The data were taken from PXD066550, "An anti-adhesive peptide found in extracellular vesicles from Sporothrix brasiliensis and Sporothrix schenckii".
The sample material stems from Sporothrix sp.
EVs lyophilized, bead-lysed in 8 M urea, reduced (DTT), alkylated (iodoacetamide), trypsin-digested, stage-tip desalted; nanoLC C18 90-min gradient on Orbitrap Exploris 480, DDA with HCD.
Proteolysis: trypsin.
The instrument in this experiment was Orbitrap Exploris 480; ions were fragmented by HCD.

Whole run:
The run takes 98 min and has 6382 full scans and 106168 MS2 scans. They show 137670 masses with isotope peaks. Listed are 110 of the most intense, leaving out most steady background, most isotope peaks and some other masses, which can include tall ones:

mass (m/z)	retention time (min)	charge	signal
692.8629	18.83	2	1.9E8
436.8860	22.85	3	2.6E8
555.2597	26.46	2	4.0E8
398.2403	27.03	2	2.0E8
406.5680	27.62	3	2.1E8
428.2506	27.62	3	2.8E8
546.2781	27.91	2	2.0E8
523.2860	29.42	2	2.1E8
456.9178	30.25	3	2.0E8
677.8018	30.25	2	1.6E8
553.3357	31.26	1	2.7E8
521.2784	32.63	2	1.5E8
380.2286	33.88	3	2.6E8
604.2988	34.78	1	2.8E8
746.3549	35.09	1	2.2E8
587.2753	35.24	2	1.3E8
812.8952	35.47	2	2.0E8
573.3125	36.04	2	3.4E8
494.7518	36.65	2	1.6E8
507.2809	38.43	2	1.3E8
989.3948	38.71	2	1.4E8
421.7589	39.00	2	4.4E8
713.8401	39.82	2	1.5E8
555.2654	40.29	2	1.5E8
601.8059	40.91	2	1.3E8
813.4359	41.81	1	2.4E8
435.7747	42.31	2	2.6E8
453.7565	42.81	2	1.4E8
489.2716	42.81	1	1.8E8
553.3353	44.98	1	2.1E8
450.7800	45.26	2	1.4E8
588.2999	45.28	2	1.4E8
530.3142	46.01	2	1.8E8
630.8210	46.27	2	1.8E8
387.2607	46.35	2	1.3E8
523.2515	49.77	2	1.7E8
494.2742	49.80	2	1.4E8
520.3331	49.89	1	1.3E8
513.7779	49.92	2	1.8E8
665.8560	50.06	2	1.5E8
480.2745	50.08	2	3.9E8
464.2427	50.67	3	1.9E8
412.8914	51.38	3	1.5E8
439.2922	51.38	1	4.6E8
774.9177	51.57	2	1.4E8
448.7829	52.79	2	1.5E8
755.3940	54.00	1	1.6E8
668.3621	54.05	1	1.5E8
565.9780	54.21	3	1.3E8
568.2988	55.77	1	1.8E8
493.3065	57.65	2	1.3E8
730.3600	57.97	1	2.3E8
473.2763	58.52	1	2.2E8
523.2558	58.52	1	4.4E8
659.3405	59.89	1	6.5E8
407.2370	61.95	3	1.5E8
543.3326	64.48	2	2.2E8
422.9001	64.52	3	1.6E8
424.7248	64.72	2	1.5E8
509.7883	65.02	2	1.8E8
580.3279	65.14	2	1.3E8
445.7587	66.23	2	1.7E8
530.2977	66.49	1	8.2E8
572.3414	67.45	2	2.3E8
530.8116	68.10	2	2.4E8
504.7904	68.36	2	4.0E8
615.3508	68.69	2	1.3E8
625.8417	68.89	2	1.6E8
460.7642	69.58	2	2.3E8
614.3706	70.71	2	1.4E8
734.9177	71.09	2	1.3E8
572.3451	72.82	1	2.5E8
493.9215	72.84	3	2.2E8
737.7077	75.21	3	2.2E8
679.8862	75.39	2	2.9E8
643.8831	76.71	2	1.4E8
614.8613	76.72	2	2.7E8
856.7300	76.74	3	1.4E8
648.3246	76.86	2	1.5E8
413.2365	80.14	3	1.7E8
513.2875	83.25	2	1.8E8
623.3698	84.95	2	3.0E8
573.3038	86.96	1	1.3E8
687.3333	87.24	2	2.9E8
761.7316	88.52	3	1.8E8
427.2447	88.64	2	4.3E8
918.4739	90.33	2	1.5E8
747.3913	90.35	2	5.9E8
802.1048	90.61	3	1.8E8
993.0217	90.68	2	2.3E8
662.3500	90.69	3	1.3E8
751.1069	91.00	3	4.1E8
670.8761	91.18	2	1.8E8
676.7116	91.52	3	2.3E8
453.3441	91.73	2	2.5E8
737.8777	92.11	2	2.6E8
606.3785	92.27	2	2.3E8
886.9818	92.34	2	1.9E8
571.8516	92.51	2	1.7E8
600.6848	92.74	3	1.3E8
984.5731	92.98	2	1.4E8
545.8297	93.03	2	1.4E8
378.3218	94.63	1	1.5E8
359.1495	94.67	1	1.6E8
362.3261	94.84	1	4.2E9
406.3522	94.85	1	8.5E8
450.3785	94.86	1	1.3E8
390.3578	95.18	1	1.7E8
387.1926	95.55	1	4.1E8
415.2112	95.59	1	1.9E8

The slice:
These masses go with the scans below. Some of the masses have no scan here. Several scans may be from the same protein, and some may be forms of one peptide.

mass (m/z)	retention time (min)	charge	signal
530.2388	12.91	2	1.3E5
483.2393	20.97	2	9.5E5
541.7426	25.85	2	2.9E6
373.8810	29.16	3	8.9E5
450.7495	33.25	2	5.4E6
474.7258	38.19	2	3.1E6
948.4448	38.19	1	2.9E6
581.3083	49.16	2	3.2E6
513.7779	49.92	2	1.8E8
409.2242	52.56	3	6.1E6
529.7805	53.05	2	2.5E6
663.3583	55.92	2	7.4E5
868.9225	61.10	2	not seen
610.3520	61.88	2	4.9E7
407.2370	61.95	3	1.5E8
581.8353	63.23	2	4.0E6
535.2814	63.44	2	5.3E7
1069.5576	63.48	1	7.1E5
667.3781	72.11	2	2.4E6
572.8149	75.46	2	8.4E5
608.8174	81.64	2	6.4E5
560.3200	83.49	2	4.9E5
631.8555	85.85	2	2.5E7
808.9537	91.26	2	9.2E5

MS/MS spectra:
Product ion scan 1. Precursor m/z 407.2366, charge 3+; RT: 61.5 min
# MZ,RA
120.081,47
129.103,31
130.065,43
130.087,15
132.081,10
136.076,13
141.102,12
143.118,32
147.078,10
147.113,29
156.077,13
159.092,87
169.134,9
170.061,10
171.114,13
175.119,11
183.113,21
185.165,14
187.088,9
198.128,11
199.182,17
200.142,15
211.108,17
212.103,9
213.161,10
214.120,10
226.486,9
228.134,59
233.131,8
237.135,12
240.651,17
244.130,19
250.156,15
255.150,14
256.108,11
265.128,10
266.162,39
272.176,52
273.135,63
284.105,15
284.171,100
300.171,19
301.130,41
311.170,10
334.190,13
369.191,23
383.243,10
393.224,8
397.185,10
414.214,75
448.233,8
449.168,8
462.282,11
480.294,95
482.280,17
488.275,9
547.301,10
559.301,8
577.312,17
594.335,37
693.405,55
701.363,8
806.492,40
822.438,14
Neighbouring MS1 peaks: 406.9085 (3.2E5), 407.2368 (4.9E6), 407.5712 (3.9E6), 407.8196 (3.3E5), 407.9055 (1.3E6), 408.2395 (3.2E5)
Best hit: INWIVNPVHK, 99%
From: Ribosomal protein L15 (rpl15, A0ABP0BPA1, Sporothrix eucalyptigena)
Peak annotations:
129.103: y1-H2O
130.087: y1-NH3
147.113: y1
159.092: immonium W
185.165: internal IV-CO
200.142: a2
211.108: b2-NH3
212.103: internal NP
213.161: internal IV
214.120: internal VN
228.134: b2
237.135: internal VH
240.651: y4(2+)
266.162: y2-H2O
272.176: internal WI-CO
273.135: internal NW-CO
284.171: y2
300.171: internal WI
301.130: internal NW
311.170: internal VNP
334.190: internal PVH
383.243: y3
397.185: b3-NH3
414.214: b3
448.233: internal NPVH
462.282: y4-H2O
480.294: y4
488.275: y8-NH3(2+)
577.312: y5-NH3
594.335: y5
693.405: y6
806.492: y7

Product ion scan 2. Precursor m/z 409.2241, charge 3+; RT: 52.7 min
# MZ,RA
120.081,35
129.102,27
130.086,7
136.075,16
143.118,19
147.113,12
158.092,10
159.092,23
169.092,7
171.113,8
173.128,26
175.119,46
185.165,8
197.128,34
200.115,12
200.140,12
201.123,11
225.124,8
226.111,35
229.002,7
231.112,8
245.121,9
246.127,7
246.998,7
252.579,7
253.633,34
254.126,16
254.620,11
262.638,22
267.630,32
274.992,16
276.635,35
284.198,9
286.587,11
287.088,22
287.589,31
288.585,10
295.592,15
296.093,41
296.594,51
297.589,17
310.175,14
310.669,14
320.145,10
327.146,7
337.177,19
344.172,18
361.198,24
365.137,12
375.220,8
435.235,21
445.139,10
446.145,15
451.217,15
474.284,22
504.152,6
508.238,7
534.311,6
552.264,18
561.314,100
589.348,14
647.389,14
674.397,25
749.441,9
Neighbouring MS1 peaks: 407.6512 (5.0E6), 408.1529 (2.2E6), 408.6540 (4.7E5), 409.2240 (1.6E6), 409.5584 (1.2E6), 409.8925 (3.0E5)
Best hit: [Carbamyl]-RHNTLSLWR, 85%
From: Ribosomal protein L15 (rpl15, A0ABP0BPA1, Sporothrix eucalyptigena)
Peak annotations:
158.092: y1-NH3
159.092: immonium W
169.092: b2(2+)
175.119: y1
200.115: b1
226.111: b3(2+)
267.630: b4-H2O(2+)
276.635: b4(2+)
320.145: b2-NH3
337.177: b2
344.172: y2-NH3
361.198: y2
451.217: b3
474.284: y3
552.264: b4
561.314: y4
674.397: y5

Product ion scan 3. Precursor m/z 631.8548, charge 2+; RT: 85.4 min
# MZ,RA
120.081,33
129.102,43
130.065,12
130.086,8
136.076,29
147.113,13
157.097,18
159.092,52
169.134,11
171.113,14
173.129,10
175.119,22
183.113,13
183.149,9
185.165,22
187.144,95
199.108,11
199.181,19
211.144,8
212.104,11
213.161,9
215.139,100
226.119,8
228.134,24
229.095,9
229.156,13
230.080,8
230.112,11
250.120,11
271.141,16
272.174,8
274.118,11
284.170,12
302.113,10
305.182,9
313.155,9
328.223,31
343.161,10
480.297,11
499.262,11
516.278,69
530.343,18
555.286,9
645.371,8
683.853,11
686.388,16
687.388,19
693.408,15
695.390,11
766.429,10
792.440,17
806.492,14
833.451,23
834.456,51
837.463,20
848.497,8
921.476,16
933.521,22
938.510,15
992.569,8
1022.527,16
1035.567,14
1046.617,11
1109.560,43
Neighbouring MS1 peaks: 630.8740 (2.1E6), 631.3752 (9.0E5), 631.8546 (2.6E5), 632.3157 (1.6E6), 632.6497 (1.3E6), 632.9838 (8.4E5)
Compared with scan 1, this peptide measures about 43.01 Da heavier. Recurring here: scan 1's y1, y2, y4, y6 and y7. Shifted by that mass: scan 1's b2 to 271.141.
Best hit: [Carbamyl]-INWIVNPVHK, 75%
From: Ribosomal protein L15 (rpl15, A0ABP0BPA1, Sporothrix eucalyptigena), if the peptide is right
Peak annotations:
129.102: a1
130.086: y1-NH3
147.113: y1
157.097: b1
159.092: immonium W
271.141: b2
284.170: y2
480.297: y4
693.408: y6
806.492: y7
992.569: y8

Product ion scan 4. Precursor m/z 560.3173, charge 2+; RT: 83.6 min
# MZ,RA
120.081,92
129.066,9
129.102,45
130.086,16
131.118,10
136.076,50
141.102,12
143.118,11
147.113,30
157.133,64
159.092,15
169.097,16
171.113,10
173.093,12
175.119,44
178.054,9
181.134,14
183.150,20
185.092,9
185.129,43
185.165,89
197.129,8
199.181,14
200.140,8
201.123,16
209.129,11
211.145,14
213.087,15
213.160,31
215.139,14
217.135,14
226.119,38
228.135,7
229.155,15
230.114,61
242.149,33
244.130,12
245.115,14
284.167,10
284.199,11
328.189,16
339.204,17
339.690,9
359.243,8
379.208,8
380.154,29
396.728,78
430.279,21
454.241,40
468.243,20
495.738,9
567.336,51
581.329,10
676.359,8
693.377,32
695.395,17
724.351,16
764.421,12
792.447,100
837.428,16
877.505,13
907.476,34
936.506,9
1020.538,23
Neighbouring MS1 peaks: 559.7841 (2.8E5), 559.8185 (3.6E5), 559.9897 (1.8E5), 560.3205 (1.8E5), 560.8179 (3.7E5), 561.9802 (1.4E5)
Best hit: LVDPQHAAIR, 99%
From: Ribosomal protein L15 (rpl15, A0ABP0BPA1, Sporothrix eucalyptigena)
Peak annotations:
175.119: y1
185.165: a2
213.160: b2
328.189: b3
339.690: y6-NH3(2+)
359.243: y3
396.728: y7(2+)
430.279: y4
454.241: y8(2+)
567.336: y5
695.395: y6
792.447: y7
907.476: y8

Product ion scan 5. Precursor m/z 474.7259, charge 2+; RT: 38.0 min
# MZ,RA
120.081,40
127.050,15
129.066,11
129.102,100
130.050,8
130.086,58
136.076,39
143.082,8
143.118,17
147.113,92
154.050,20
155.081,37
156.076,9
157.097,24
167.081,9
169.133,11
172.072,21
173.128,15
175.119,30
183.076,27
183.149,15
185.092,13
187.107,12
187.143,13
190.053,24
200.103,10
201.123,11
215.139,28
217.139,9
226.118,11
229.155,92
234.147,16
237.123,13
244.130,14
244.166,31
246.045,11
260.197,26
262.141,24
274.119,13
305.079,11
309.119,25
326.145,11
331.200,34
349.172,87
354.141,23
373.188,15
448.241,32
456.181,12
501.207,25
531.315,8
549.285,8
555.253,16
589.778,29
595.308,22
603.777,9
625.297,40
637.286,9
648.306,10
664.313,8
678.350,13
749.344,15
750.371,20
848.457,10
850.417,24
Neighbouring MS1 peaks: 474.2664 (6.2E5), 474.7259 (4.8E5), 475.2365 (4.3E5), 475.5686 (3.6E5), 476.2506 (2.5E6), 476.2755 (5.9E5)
Best hit: [Gln->pyro-Glu]-QAGNFVSDK, 99%
From: Glucose-repressible protein (SEUCBS140593_005118, A0ABP0BUJ2, Sporothrix eucalyptigena)
Peak annotations:
120.081: immonium F
129.102: y1-H2O
130.086: y1-NH3
147.113: y1
155.081: a2
183.076: b2
244.130: y2-H2O
262.141: y2
326.145: a4
349.172: y3
354.141: b4
448.241: y4
501.207: b5
595.308: y5
749.344: y7-NH3
Likely also present: VGLM[Oxidation]SIPSK, 2+, precursor 474.27. Ions: b2 157.097, y2 234.147, y3 331.200, y5 531.315, y6 678.350, y8 848.457

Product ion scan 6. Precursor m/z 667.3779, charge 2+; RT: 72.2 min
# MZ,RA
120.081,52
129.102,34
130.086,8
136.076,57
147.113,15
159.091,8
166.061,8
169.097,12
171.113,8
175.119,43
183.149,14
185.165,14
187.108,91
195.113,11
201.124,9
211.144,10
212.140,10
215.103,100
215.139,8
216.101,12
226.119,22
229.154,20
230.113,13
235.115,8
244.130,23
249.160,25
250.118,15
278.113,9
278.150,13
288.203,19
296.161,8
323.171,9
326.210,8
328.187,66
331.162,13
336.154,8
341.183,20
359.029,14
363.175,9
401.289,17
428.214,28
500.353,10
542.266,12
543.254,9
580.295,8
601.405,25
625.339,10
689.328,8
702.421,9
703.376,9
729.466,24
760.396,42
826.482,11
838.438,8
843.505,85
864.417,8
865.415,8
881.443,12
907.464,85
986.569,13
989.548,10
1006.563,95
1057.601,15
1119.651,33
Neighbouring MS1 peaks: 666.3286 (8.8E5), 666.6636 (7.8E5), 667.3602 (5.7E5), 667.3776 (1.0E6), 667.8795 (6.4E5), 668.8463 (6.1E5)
Best hit: DVLYNQTVLLR, 99%
From: Solute carrier family 25 (Peroxisomal adenine nucleotide transporter), member 17 (SEPCBS57363_005586, A0ABP0DYC7, Sporothrix epigloea)
Peak annotations:
136.076: immonium Y
175.119: y1
187.108: a2
201.124: internal TV
215.103: b2
230.113: internal QT
250.118: internal YN-CO
278.113: internal YN
288.203: y2
328.187: b3
401.289: y3
500.353: y4
601.405: y5
729.466: y6
826.482: y7-NH3
843.505: y7
989.548: y8-NH3
1006.563: y8
1119.651: y9

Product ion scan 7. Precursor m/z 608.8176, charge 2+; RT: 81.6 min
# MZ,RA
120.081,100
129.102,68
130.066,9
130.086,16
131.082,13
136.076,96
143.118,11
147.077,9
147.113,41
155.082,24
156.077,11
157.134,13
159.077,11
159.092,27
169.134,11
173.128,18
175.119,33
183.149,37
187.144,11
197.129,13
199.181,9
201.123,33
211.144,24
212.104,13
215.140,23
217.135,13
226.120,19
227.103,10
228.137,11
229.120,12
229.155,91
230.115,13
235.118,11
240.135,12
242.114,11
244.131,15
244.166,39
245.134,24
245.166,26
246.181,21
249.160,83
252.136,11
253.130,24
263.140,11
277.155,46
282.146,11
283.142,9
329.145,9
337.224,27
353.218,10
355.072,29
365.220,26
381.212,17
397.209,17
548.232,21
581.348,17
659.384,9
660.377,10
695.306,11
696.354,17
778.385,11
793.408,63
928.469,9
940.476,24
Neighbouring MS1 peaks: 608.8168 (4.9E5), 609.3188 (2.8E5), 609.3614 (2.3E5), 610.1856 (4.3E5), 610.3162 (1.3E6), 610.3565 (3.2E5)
Best hit: LYFPSTFDVK, 80%
From: poly(A)-specific ribonuclease (POP2, A0ABP0D0X4, Sporothrix eucalyptigena), if the peptide is right
Peak annotations:
120.081: immonium F
129.102: y1-H2O
130.086: y1-NH3
136.076: immonium Y
147.113: y1
229.155: y2-NH3
246.181: y2
249.160: a2
277.155: b2
397.209: y7(2+)
548.232: internal PSTFD
696.354: y6
793.408: y7
940.476: y8

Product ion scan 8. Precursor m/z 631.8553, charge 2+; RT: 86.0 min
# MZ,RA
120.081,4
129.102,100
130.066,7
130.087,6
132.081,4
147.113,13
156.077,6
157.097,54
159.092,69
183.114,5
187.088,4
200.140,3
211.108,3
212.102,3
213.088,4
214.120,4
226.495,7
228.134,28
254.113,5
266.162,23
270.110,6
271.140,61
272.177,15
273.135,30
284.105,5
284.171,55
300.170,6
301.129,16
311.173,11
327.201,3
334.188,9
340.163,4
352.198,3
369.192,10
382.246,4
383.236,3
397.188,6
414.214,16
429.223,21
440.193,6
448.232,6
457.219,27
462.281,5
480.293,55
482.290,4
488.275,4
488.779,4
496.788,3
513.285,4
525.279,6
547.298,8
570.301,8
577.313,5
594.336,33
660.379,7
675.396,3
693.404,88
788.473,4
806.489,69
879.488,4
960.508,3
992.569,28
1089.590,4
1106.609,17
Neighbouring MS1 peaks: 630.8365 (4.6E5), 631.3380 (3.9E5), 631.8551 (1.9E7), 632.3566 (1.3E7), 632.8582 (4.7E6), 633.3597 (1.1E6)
Relative to scan 1, this peptide measures about 43.01 Da heavier. The peaks in common include scan 1's y1, y2, y3, y4, y5, y6 and y7. Moved by the same mass: that scan's b2 to 271.140, b3 to 457.219.
Best hit: [Carbamyl]-INWIVNPVHK, 85%
From: Ribosomal protein L15 (rpl15, A0ABP0BPA1, Sporothrix eucalyptigena)
Peak annotations:
129.102: a1
130.087: y1-NH3
147.113: y1
157.097: b1
159.092: immonium W
212.102: internal NP
214.120: internal VN
254.113: b2-NH3
266.162: y2-H2O
271.140: b2
272.177: internal WI-CO
273.135: internal NW-CO
284.171: y2
300.170: internal WI
301.129: internal NW
311.173: internal VNP
327.201: internal IVN
334.188: internal PVH
383.236: y3
414.214: internal NWI
429.223: a3
440.193: b3-NH3
448.232: internal NPVH
457.219: b3
462.281: y4-H2O
480.293: y4
488.275: y8-NH3(2+)
488.779: y8-NH3(2+) isotope
496.788: y8(2+)
513.285: internal NWIV
570.301: b4
577.313: y5-NH3
594.336: y5
693.404: y6
806.489: y7
992.569: y8
1089.590: y9-NH3
1106.609: y9

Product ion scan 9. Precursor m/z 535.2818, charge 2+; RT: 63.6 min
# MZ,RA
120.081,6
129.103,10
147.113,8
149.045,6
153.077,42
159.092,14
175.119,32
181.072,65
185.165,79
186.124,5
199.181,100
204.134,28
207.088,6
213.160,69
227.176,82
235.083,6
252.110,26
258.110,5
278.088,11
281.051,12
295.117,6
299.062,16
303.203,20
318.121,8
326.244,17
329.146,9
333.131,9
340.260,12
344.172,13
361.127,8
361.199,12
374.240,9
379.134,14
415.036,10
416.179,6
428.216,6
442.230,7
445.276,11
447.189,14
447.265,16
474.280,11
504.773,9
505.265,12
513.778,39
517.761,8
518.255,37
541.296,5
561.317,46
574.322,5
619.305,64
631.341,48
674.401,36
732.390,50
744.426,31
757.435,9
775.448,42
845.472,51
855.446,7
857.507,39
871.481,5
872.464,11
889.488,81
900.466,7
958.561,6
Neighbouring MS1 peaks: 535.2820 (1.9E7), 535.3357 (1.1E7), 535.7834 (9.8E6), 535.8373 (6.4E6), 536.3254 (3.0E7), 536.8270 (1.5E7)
Relative to scan 2, this peptide measures about 156.10 Da lighter. Recurring here: scan 2's y1, y2, y3, y4 and y5. Moved by the same mass: that scan's b2 to 181.072 (b1 here), b3 to 295.117 (b2 here).
Best hit: [Carbamyl]-HNTLSLWR, 90%
From: Ribosomal protein L15 (rpl15, A0ABP0BPA1, Sporothrix eucalyptigena)
Peak annotations:
153.077: a1
159.092: immonium W
175.119: y1
181.072: b1
278.088: b2-NH3
295.117: b2
344.172: y2-NH3
361.199: y2
379.134: b3-NH3
474.280: y3
561.317: y4
674.401: y5
757.435: y6-H2O
775.448: y6
871.481: y7-H2O
872.464: y7-NH3
889.488: y7

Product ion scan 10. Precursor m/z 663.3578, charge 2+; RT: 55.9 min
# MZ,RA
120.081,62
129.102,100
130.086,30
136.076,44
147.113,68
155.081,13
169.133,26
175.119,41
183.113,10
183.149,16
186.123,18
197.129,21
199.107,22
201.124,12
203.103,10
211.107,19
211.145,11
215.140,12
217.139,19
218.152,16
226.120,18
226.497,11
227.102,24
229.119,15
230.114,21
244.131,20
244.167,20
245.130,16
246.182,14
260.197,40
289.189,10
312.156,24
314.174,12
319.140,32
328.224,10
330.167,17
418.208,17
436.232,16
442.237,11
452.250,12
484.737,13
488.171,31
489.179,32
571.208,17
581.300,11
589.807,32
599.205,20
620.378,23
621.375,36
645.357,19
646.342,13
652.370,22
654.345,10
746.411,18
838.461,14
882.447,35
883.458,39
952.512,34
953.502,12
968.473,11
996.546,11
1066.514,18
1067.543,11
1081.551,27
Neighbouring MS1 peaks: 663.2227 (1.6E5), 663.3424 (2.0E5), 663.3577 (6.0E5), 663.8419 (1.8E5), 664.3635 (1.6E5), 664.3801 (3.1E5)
Best hit: [Acetyl]-SVTLHTNVGDLK, 99%
From: Peptidyl-prolyl cis-trans isomerase (CYP10, A0ABP0CEJ7, Sporothrix eucalyptigena)
Peak annotations:
129.102: y1-H2O
130.086: y1-NH3
147.113: y1
201.124: a2
211.107: b2-H2O
229.119: b2
260.197: y2
312.156: b3-H2O
314.174: y6-H2O(2+)
330.167: b3
442.237: y8(2+)
581.300: b11-H2O(2+)
645.357: y6
654.345: precursor-H2O(2+)
746.411: y7
883.458: y8
996.546: y9
1066.514: b10
Likely also present: FPENSVSLYAAK, 2+, precursor 663.34. Ions: y2 218.152, b2 245.130, y3 289.189, y4 452.250, y6 652.370, y8 838.461, y9 952.512, y10 1081.551

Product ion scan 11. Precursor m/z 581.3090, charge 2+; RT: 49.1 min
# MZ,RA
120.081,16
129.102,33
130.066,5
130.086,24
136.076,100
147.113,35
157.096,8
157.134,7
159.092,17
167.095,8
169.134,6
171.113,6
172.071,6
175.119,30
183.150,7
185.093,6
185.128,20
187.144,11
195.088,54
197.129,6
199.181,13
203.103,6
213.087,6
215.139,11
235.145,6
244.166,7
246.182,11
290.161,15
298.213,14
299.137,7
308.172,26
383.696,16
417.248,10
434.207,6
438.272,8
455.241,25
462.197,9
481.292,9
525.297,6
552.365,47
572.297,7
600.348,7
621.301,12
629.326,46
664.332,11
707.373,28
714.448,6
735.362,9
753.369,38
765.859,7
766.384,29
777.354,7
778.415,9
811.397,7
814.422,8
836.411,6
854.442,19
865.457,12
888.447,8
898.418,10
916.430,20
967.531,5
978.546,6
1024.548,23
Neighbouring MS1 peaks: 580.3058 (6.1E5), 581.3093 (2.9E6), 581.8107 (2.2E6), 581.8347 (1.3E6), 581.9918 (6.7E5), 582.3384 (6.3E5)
Best hit: HGIFPSNYVK, 99%
From: SH3 domain-containing protein (SEPCBS119000_001544, A0ABP0DEJ2, Sporothrix epigloea)
Peak annotations:
120.081: immonium F
129.102: y1-H2O
130.086: y1-NH3
136.076: immonium Y
147.113: y1
157.096: internal PS-CO
167.095: a2
171.113: internal GI
185.093: internal PS
195.088: b2
246.182: y2
290.161: b3-H2O
299.137: internal PSN
308.172: b3
455.241: b4
462.197: internal PSNY
572.297: precursor-H2O(2+)
707.373: y6
735.362: b7-H2O
753.369: b7
854.442: y7
898.418: b8-H2O
916.430: b8
967.531: y8
1024.548: y9
Likely also present: IALVHPDLER, 2+, precursor 581.83. Ions: y1 175.119, b2 185.128, b3 298.213, y3 417.248, y5 629.326, y6 766.384, y7 865.457

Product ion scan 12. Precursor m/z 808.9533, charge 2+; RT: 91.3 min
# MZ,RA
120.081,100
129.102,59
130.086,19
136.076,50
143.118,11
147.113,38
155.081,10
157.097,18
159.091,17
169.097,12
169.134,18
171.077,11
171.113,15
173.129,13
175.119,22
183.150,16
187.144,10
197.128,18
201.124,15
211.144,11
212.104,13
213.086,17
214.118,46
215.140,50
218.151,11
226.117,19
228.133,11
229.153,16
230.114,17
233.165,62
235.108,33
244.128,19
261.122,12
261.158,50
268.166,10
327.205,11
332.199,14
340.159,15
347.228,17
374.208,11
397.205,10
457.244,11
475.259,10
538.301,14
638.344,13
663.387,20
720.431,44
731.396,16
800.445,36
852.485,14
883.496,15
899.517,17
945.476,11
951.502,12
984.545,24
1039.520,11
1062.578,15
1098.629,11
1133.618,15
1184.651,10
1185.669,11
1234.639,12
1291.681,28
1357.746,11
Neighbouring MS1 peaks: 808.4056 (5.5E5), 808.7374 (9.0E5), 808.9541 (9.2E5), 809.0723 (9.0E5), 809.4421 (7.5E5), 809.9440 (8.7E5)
Best hit: LFATSITYPYITVK, 95%
From: Solute carrier family 25 (Peroxisomal adenine nucleotide transporter), member 17 (SEPCBS57363_005586, A0ABP0DYC7, Sporothrix epigloea)
Peak annotations:
120.081: immonium F
129.102: y1-H2O
130.086: y1-NH3
136.076: immonium Y
147.113: y1
229.153: y2-NH3
233.165: a2
261.158: b2
332.199: b3
347.228: y3
374.208: internal PYI
475.259: internal ITYP
720.431: y6
800.445: precursor-NH3(2+)
883.496: y7
984.545: y8
1184.651: y10

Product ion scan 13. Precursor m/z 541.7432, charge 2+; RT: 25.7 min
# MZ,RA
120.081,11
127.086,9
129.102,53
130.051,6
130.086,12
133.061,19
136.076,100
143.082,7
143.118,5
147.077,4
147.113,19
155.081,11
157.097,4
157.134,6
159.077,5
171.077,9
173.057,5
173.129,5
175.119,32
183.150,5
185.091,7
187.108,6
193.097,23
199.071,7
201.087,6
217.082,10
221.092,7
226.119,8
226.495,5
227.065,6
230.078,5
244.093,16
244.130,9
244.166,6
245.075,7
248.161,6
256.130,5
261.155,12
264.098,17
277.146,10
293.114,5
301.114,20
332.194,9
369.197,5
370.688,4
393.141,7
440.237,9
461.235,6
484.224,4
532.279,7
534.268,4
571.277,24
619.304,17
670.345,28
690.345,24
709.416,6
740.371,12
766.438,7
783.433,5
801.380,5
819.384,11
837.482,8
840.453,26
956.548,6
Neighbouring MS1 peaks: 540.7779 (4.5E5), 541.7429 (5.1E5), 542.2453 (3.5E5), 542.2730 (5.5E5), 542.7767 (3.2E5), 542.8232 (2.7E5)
Best hit: [Carbamyl]-GYEASAEANK, 80%
From: Glucose-repressible protein (SEUCBS140593_005118, A0ABP0BUJ2, Sporothrix eucalyptigena), if the peptide is right
Peak annotations:
129.102: y1-H2O
130.086: y1-NH3
136.076: immonium Y
147.113: y1
244.130: y2-NH3
261.155: y2
264.098: b2
332.194: y3
393.141: b3
461.235: y4
619.304: y6
690.345: y7
801.380: y8-H2O
819.384: y8

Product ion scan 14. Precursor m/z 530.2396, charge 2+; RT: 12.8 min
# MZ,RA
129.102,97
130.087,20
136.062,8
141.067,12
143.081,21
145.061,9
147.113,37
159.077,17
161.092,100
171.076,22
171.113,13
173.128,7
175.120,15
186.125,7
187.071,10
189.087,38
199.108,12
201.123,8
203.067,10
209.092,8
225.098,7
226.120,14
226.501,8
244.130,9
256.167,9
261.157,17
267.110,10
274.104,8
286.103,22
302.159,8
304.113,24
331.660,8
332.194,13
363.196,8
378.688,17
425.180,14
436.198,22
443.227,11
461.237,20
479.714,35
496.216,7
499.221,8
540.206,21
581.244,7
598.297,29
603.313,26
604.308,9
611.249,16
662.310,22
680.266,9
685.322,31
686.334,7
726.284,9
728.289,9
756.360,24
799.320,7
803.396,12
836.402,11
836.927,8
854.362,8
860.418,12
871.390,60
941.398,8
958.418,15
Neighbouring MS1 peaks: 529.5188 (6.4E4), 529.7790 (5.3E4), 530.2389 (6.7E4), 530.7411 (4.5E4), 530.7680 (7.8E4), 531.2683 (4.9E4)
Best hit: TSDASHEANK, 99%
From: Glucose-repressible protein (SEUCBS140593_005118, A0ABP0BUJ2, Sporothrix eucalyptigena)
Peak annotations:
129.102: y1-H2O
130.087: y1-NH3
141.067: internal AS-H2O
147.113: y1
159.077: internal AS
161.092: a2
171.076: b2-H2O
187.071: internal DA
189.087: b2
203.067: internal SD
225.098: internal SH
244.130: y2-NH3
261.157: y2
267.110: internal HE
274.104: internal SDA
286.103: b3-H2O
304.113: b3
332.194: y3
378.688: y7(2+)
425.180: internal ASHE
436.198: y8(2+)
443.227: y4-H2O
461.237: y4
479.714: y9(2+)
598.297: y5
685.322: y6
728.289: b7
756.360: y7
799.320: b8
854.362: y8-NH3
871.390: y8
941.398: y9-NH3
958.418: y9

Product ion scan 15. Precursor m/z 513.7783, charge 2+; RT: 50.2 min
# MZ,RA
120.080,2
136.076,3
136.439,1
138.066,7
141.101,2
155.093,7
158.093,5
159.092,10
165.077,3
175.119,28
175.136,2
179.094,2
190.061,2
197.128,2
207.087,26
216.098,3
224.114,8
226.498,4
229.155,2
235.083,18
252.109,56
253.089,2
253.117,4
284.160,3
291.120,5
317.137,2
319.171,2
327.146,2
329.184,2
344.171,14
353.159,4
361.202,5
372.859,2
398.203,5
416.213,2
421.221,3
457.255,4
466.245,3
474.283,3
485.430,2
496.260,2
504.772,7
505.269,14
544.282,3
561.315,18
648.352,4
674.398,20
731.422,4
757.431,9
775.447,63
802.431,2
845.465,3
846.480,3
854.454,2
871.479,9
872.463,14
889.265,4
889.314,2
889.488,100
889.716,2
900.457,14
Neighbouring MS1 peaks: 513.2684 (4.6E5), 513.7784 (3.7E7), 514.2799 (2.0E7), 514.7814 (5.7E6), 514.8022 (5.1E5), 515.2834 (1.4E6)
Against scan 9, the neutral mass is about 43.01 Da lighter. The peaks in common include that scan's y1, y2, y3, y4, y5, y6 and y7. Shifted by that mass: that scan's b2 to 252.109.
Best hit: HNTLSLWR, 99%
From: Ribosomal protein L15 (rpl15, A0ABP0BPA1, Sporothrix eucalyptigena)
Peak annotations:
158.093: y1-NH3
159.092: immonium W
175.119: y1
216.098: internal NT
224.114: a2
235.083: b2-NH3
252.109: b2
329.184: internal NTL
344.171: y2-NH3
353.159: b3
361.202: y2
416.213: internal NTLS
457.255: y3-NH3
466.245: b4
474.283: y3
504.772: precursor-H2O(2+)
505.269: precursor-NH3(2+)
561.315: y4
648.352: b6-H2O
674.398: y5
757.431: y6-H2O
775.447: y6
871.479: y7-H2O
872.463: y7-NH3
889.488: y7

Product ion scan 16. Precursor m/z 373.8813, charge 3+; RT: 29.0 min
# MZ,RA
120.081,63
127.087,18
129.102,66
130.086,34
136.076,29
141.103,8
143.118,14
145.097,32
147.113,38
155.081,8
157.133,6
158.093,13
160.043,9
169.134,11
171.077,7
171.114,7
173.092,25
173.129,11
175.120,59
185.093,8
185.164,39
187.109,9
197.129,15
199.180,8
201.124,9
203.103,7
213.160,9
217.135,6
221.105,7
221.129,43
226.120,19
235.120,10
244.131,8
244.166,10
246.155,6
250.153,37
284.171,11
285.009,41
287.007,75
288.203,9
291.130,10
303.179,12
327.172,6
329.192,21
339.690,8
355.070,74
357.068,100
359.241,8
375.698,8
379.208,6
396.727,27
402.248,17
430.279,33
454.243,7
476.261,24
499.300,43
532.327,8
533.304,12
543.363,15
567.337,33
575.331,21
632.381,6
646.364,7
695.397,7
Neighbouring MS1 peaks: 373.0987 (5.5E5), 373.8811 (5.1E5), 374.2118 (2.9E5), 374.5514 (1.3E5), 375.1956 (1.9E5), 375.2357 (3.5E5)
The same neutral mass as scan 4, in a different charge state, but 55 min earlier. Shared peaks include scan 4's b2, y1, y3, y4, y5, y6, y7(2+) and y8(2+).
Best hit: LVDPQHAAIR, 99%
From: Ribosomal protein L15 (rpl15, A0ABP0BPA1, Sporothrix eucalyptigena)
Peak annotations:
158.093: y1-NH3
175.120: y1
185.164: a2
213.160: b2
284.171: y5(2+)
288.203: y2
339.690: y6-NH3(2+)
359.241: y3
396.727: y7(2+)
430.279: y4
454.243: y8(2+)
567.337: y5
695.397: y6

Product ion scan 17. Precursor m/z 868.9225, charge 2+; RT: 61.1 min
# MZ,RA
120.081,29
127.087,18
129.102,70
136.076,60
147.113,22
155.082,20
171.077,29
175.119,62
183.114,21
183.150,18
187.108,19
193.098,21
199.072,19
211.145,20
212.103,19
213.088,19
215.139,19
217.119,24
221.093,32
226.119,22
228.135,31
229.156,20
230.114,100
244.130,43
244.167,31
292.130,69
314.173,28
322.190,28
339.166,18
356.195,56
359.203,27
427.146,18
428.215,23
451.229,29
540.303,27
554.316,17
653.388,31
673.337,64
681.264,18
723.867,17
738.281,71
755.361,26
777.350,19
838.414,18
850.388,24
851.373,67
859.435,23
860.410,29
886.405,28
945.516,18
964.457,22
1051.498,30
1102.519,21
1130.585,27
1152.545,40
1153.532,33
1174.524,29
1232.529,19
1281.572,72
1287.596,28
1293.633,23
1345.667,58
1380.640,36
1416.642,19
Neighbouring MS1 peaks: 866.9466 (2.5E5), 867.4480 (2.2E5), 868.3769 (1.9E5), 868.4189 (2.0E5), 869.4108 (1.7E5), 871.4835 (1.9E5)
Best hit: LNQVETSLLGSC[Carbamidomethyl]GSDR with an M+1 precursor, 99%
From: DDB1- and CUL4-associated factor 13 (sof1, A0ABP0D184, Sporothrix eucalyptigena)
Peak annotations:
175.119: y1
228.135: b2
339.166: b3-NH3
356.195: b3
681.264: y6
738.281: y7
755.361: b7-NH3
851.373: y8
964.457: y9
1051.498: y10
1152.545: y11
1281.572: y12
1380.640: y13

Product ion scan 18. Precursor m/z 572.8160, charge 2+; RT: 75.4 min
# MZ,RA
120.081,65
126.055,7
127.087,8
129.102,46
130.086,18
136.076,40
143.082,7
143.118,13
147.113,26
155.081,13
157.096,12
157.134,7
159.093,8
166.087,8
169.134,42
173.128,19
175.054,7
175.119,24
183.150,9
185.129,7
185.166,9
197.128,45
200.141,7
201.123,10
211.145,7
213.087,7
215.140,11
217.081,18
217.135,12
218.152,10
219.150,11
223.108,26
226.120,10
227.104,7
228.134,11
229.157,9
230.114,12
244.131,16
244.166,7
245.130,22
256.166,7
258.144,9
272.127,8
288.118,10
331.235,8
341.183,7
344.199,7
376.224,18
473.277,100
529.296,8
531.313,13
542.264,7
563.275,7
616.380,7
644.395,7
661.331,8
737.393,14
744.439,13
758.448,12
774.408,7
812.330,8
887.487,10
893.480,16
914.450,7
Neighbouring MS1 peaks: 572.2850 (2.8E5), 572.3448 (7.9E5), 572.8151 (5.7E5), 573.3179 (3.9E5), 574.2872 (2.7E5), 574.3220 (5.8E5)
Best hit: SGLENIAEALK, 90%
From: poly(A)-specific ribonuclease (POP2, A0ABP0D0X4, Sporothrix eucalyptigena)
Peak annotations:
129.102: y1-H2O
130.086: y1-NH3
147.113: y1
258.144: b3
331.235: y3
529.296: y10(2+)
531.313: y5
644.395: y6
758.448: y7
887.487: y8

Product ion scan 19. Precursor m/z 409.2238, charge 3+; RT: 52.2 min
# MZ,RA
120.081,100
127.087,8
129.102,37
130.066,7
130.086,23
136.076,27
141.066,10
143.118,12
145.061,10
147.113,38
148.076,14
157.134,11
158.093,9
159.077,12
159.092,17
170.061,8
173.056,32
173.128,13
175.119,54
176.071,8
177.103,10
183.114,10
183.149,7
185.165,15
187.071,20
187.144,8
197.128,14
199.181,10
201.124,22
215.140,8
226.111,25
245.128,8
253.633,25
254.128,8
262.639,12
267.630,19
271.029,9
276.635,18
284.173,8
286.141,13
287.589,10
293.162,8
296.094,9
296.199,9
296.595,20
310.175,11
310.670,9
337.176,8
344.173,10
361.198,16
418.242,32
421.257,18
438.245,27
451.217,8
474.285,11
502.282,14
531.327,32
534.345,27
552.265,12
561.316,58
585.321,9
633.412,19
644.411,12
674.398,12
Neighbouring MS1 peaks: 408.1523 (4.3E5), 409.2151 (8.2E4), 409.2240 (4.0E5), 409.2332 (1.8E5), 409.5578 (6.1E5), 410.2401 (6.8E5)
Same precursor as scan 2. Shared peaks include that scan's b3(2+), b4, b4(2+), y1, y2, y3, y4 and y5.
Best hit: [Carbamyl]-RHNTLSLWR, 75%
From: Ribosomal protein L15 (rpl15, A0ABP0BPA1, Sporothrix eucalyptigena), if the peptide is right
Peak annotations:
158.093: y1-NH3
159.092: immonium W
175.119: y1
226.111: b3(2+)
267.630: b4-H2O(2+)
276.635: b4(2+)
337.176: b2
344.173: y2-NH3
361.198: y2
451.217: b3
474.285: y3
552.265: b4
561.316: y4
674.398: y5

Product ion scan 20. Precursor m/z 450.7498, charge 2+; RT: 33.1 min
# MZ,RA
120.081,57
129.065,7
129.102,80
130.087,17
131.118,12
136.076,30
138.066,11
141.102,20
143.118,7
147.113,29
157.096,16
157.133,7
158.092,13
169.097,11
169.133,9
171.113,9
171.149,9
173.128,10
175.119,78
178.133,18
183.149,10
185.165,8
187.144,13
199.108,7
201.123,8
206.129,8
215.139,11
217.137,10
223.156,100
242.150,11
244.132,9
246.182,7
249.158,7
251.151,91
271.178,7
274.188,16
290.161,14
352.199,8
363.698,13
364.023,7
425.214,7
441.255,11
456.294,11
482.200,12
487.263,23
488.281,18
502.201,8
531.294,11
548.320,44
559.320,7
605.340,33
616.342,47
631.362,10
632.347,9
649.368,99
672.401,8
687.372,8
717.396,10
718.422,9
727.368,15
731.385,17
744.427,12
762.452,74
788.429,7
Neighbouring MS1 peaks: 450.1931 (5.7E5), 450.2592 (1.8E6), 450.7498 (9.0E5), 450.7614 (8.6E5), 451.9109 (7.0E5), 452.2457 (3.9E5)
Best hit: [Carbamyl]-LQGAGNAVK, 75%
From: Glucose-repressible protein (SEUCBS140593_005118, A0ABP0BUJ2, Sporothrix eucalyptigena), if the peptide is right
Peak annotations:
129.102: a1
130.087: y1-NH3
147.113: y1
157.096: b1
246.182: y2
488.281: y5
559.320: y6
616.342: y7
727.368: y8-NH3

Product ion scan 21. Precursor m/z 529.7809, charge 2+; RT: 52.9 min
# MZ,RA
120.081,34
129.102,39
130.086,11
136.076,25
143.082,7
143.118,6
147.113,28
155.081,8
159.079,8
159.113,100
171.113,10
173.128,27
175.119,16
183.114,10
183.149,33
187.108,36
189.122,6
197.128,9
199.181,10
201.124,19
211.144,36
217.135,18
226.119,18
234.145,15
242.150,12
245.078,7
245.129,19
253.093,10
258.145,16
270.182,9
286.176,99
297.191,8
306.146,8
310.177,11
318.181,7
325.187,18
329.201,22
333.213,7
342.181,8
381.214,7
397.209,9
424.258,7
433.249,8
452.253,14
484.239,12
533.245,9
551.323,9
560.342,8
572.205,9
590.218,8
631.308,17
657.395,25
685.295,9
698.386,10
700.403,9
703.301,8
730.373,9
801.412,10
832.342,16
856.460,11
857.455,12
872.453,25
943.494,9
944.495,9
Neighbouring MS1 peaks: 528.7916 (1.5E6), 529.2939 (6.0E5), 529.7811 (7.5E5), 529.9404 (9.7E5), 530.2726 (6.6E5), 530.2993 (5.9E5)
Best hit: SVAAVFSYSK, 99%
From: SH3 domain-containing protein (SEPCBS119000_001544, A0ABP0DEJ2, Sporothrix epigloea)
Peak annotations:
120.081: immonium F
129.102: y1-H2O
130.086: y1-NH3
136.076: immonium Y
147.113: y1
159.113: a2
187.108: b2
234.145: y2
242.150: internal VAA
258.145: b3
318.181: internal AVF
397.209: y3
484.239: y4
631.308: y5
730.373: y6
801.412: y7
872.453: y8

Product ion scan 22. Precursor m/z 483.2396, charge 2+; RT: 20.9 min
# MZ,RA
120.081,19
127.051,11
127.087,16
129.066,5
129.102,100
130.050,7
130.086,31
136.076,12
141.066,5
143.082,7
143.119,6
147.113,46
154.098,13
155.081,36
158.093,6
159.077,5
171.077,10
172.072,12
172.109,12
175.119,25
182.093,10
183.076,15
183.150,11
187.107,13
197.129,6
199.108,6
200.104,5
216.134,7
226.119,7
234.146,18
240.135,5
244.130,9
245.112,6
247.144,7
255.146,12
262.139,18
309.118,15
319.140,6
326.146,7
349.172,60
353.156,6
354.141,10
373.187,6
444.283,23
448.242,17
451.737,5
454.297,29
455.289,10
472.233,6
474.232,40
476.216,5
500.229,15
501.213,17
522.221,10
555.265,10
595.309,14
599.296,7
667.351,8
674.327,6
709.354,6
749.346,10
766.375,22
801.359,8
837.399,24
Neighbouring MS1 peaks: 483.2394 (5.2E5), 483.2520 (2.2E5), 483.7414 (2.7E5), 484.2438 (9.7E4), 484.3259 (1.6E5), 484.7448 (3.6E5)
Relative to scan 5, the neutral mass is about 17.03 Da heavier. The peaks in common include that scan's y1, y2, y3, y4 and y5. Shifted by that mass: that scan's b2 to 200.104.
Best hit: QAGNFVSDK, 99%
From: Glucose-repressible protein (SEUCBS140593_005118, A0ABP0BUJ2, Sporothrix eucalyptigena)
Peak annotations:
120.081: immonium F
129.066: internal AG
129.102: y1-H2O
130.086: y1-NH3
147.113: y1
172.072: internal GN
172.109: a2
182.093: b2-H2O
183.076: b2-NH3
187.107: internal VS
200.104: b2
244.130: y2-H2O
245.112: y2-NH3
247.144: internal FV
262.139: y2
319.140: internal GNF
349.172: y3
353.156: b4-H2O
354.141: b4-NH3
448.242: y4
474.232: precursor-H2O(2+)
500.229: b5-H2O
501.213: b5-NH3
595.309: y5
599.296: b6-H2O
709.354: y6
749.346: y7-NH3
766.375: y7
801.359: b8-H2O
837.399: y8

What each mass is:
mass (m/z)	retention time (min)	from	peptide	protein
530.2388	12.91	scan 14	TSDASHEANK	Glucose-repressible protein (A0ABP0BUJ2)
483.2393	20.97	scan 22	QAGNFVSDK	Glucose-repressible protein (A0ABP0BUJ2)
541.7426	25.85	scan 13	[Carbamyl]-GYEASAEANK (uncertain)	Glucose-repressible protein (A0ABP0BUJ2), if the peptide is right
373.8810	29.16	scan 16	LVDPQHAAIR	rpl15
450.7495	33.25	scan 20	[Carbamyl]-LQGAGNAVK (uncertain)	Glucose-repressible protein (A0ABP0BUJ2), if the peptide is right
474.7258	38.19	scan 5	[Gln->pyro-Glu]-QAGNFVSDK	Glucose-repressible protein (A0ABP0BUJ2)
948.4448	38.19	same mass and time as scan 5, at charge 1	[Gln->pyro-Glu]-QAGNFVSDK	Glucose-repressible protein (A0ABP0BUJ2)
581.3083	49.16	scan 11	HGIFPSNYVK	SH3 domain-containing protein (A0ABP0DEJ2)
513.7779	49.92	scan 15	HNTLSLWR	rpl15
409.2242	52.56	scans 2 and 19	[Carbamyl]-RHNTLSLWR	rpl15
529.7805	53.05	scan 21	SVAAVFSYSK	SH3 domain-containing protein (A0ABP0DEJ2)
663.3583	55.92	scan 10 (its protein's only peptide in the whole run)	[Acetyl]-SVTLHTNVGDLK	CYP10 (rests on one peptide)
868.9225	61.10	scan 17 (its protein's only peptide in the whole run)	LNQVETSLLGSC[Carbamidomethyl]GSDR with an M+1 precursor	sof1 (rests on one peptide)
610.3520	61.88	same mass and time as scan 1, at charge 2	INWIVNPVHK	rpl15
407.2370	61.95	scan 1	INWIVNPVHK	rpl15
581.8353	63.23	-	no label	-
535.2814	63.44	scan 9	[Carbamyl]-HNTLSLWR	rpl15
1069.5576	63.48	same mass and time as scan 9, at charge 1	[Carbamyl]-HNTLSLWR	rpl15
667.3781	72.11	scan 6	DVLYNQTVLLR	Solute carrier family 25 (Peroxisomal adenine nucleotide transporter), member 17 (A0ABP0DYC7)
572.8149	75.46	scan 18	SGLENIAEALK	POP2
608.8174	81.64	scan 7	LYFPSTFDVK (uncertain)	POP2, if the peptide is right
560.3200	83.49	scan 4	LVDPQHAAIR	rpl15
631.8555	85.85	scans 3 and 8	[Carbamyl]-INWIVNPVHK	rpl15
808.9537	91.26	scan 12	LFATSITYPYITVK	Solute carrier family 25 (Peroxisomal adenine nucleotide transporter), member 17 (A0ABP0DYC7)

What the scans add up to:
- Scans 1, 2, 4, 8, 9, 15 and 16: 4 peptides of Ribosomal protein L15 (rpl15, A0ABP0BPA1, Sporothrix eucalyptigena). These scans cover residues 134-143, 148-157 and 193-201 of its 203 residues. Scans 3 and 19 may belong here too.
- Scans 5, 14 and 22: 2 peptides of Glucose-repressible protein (SEUCBS140593_005118, A0ABP0BUJ2, Sporothrix eucalyptigena). These scans cover residues 6-14 and 19-28 of its 71 residues. Scans 13 and 20 may belong here too.
- Scans 6 and 12: 2 peptides of Solute carrier family 25 (Peroxisomal adenine nucleotide transporter), member 17 (SEPCBS57363_005586, A0ABP0DYC7, Sporothrix epigloea). These scans cover residues 252-265 and 317-327 of its 335 residues.
- Scans 11 and 21: 2 peptides of SH3 domain-containing protein (SEPCBS119000_001544, A0ABP0DEJ2, Sporothrix epigloea). These scans cover residues 149-158 and 412-421 of its 424 residues.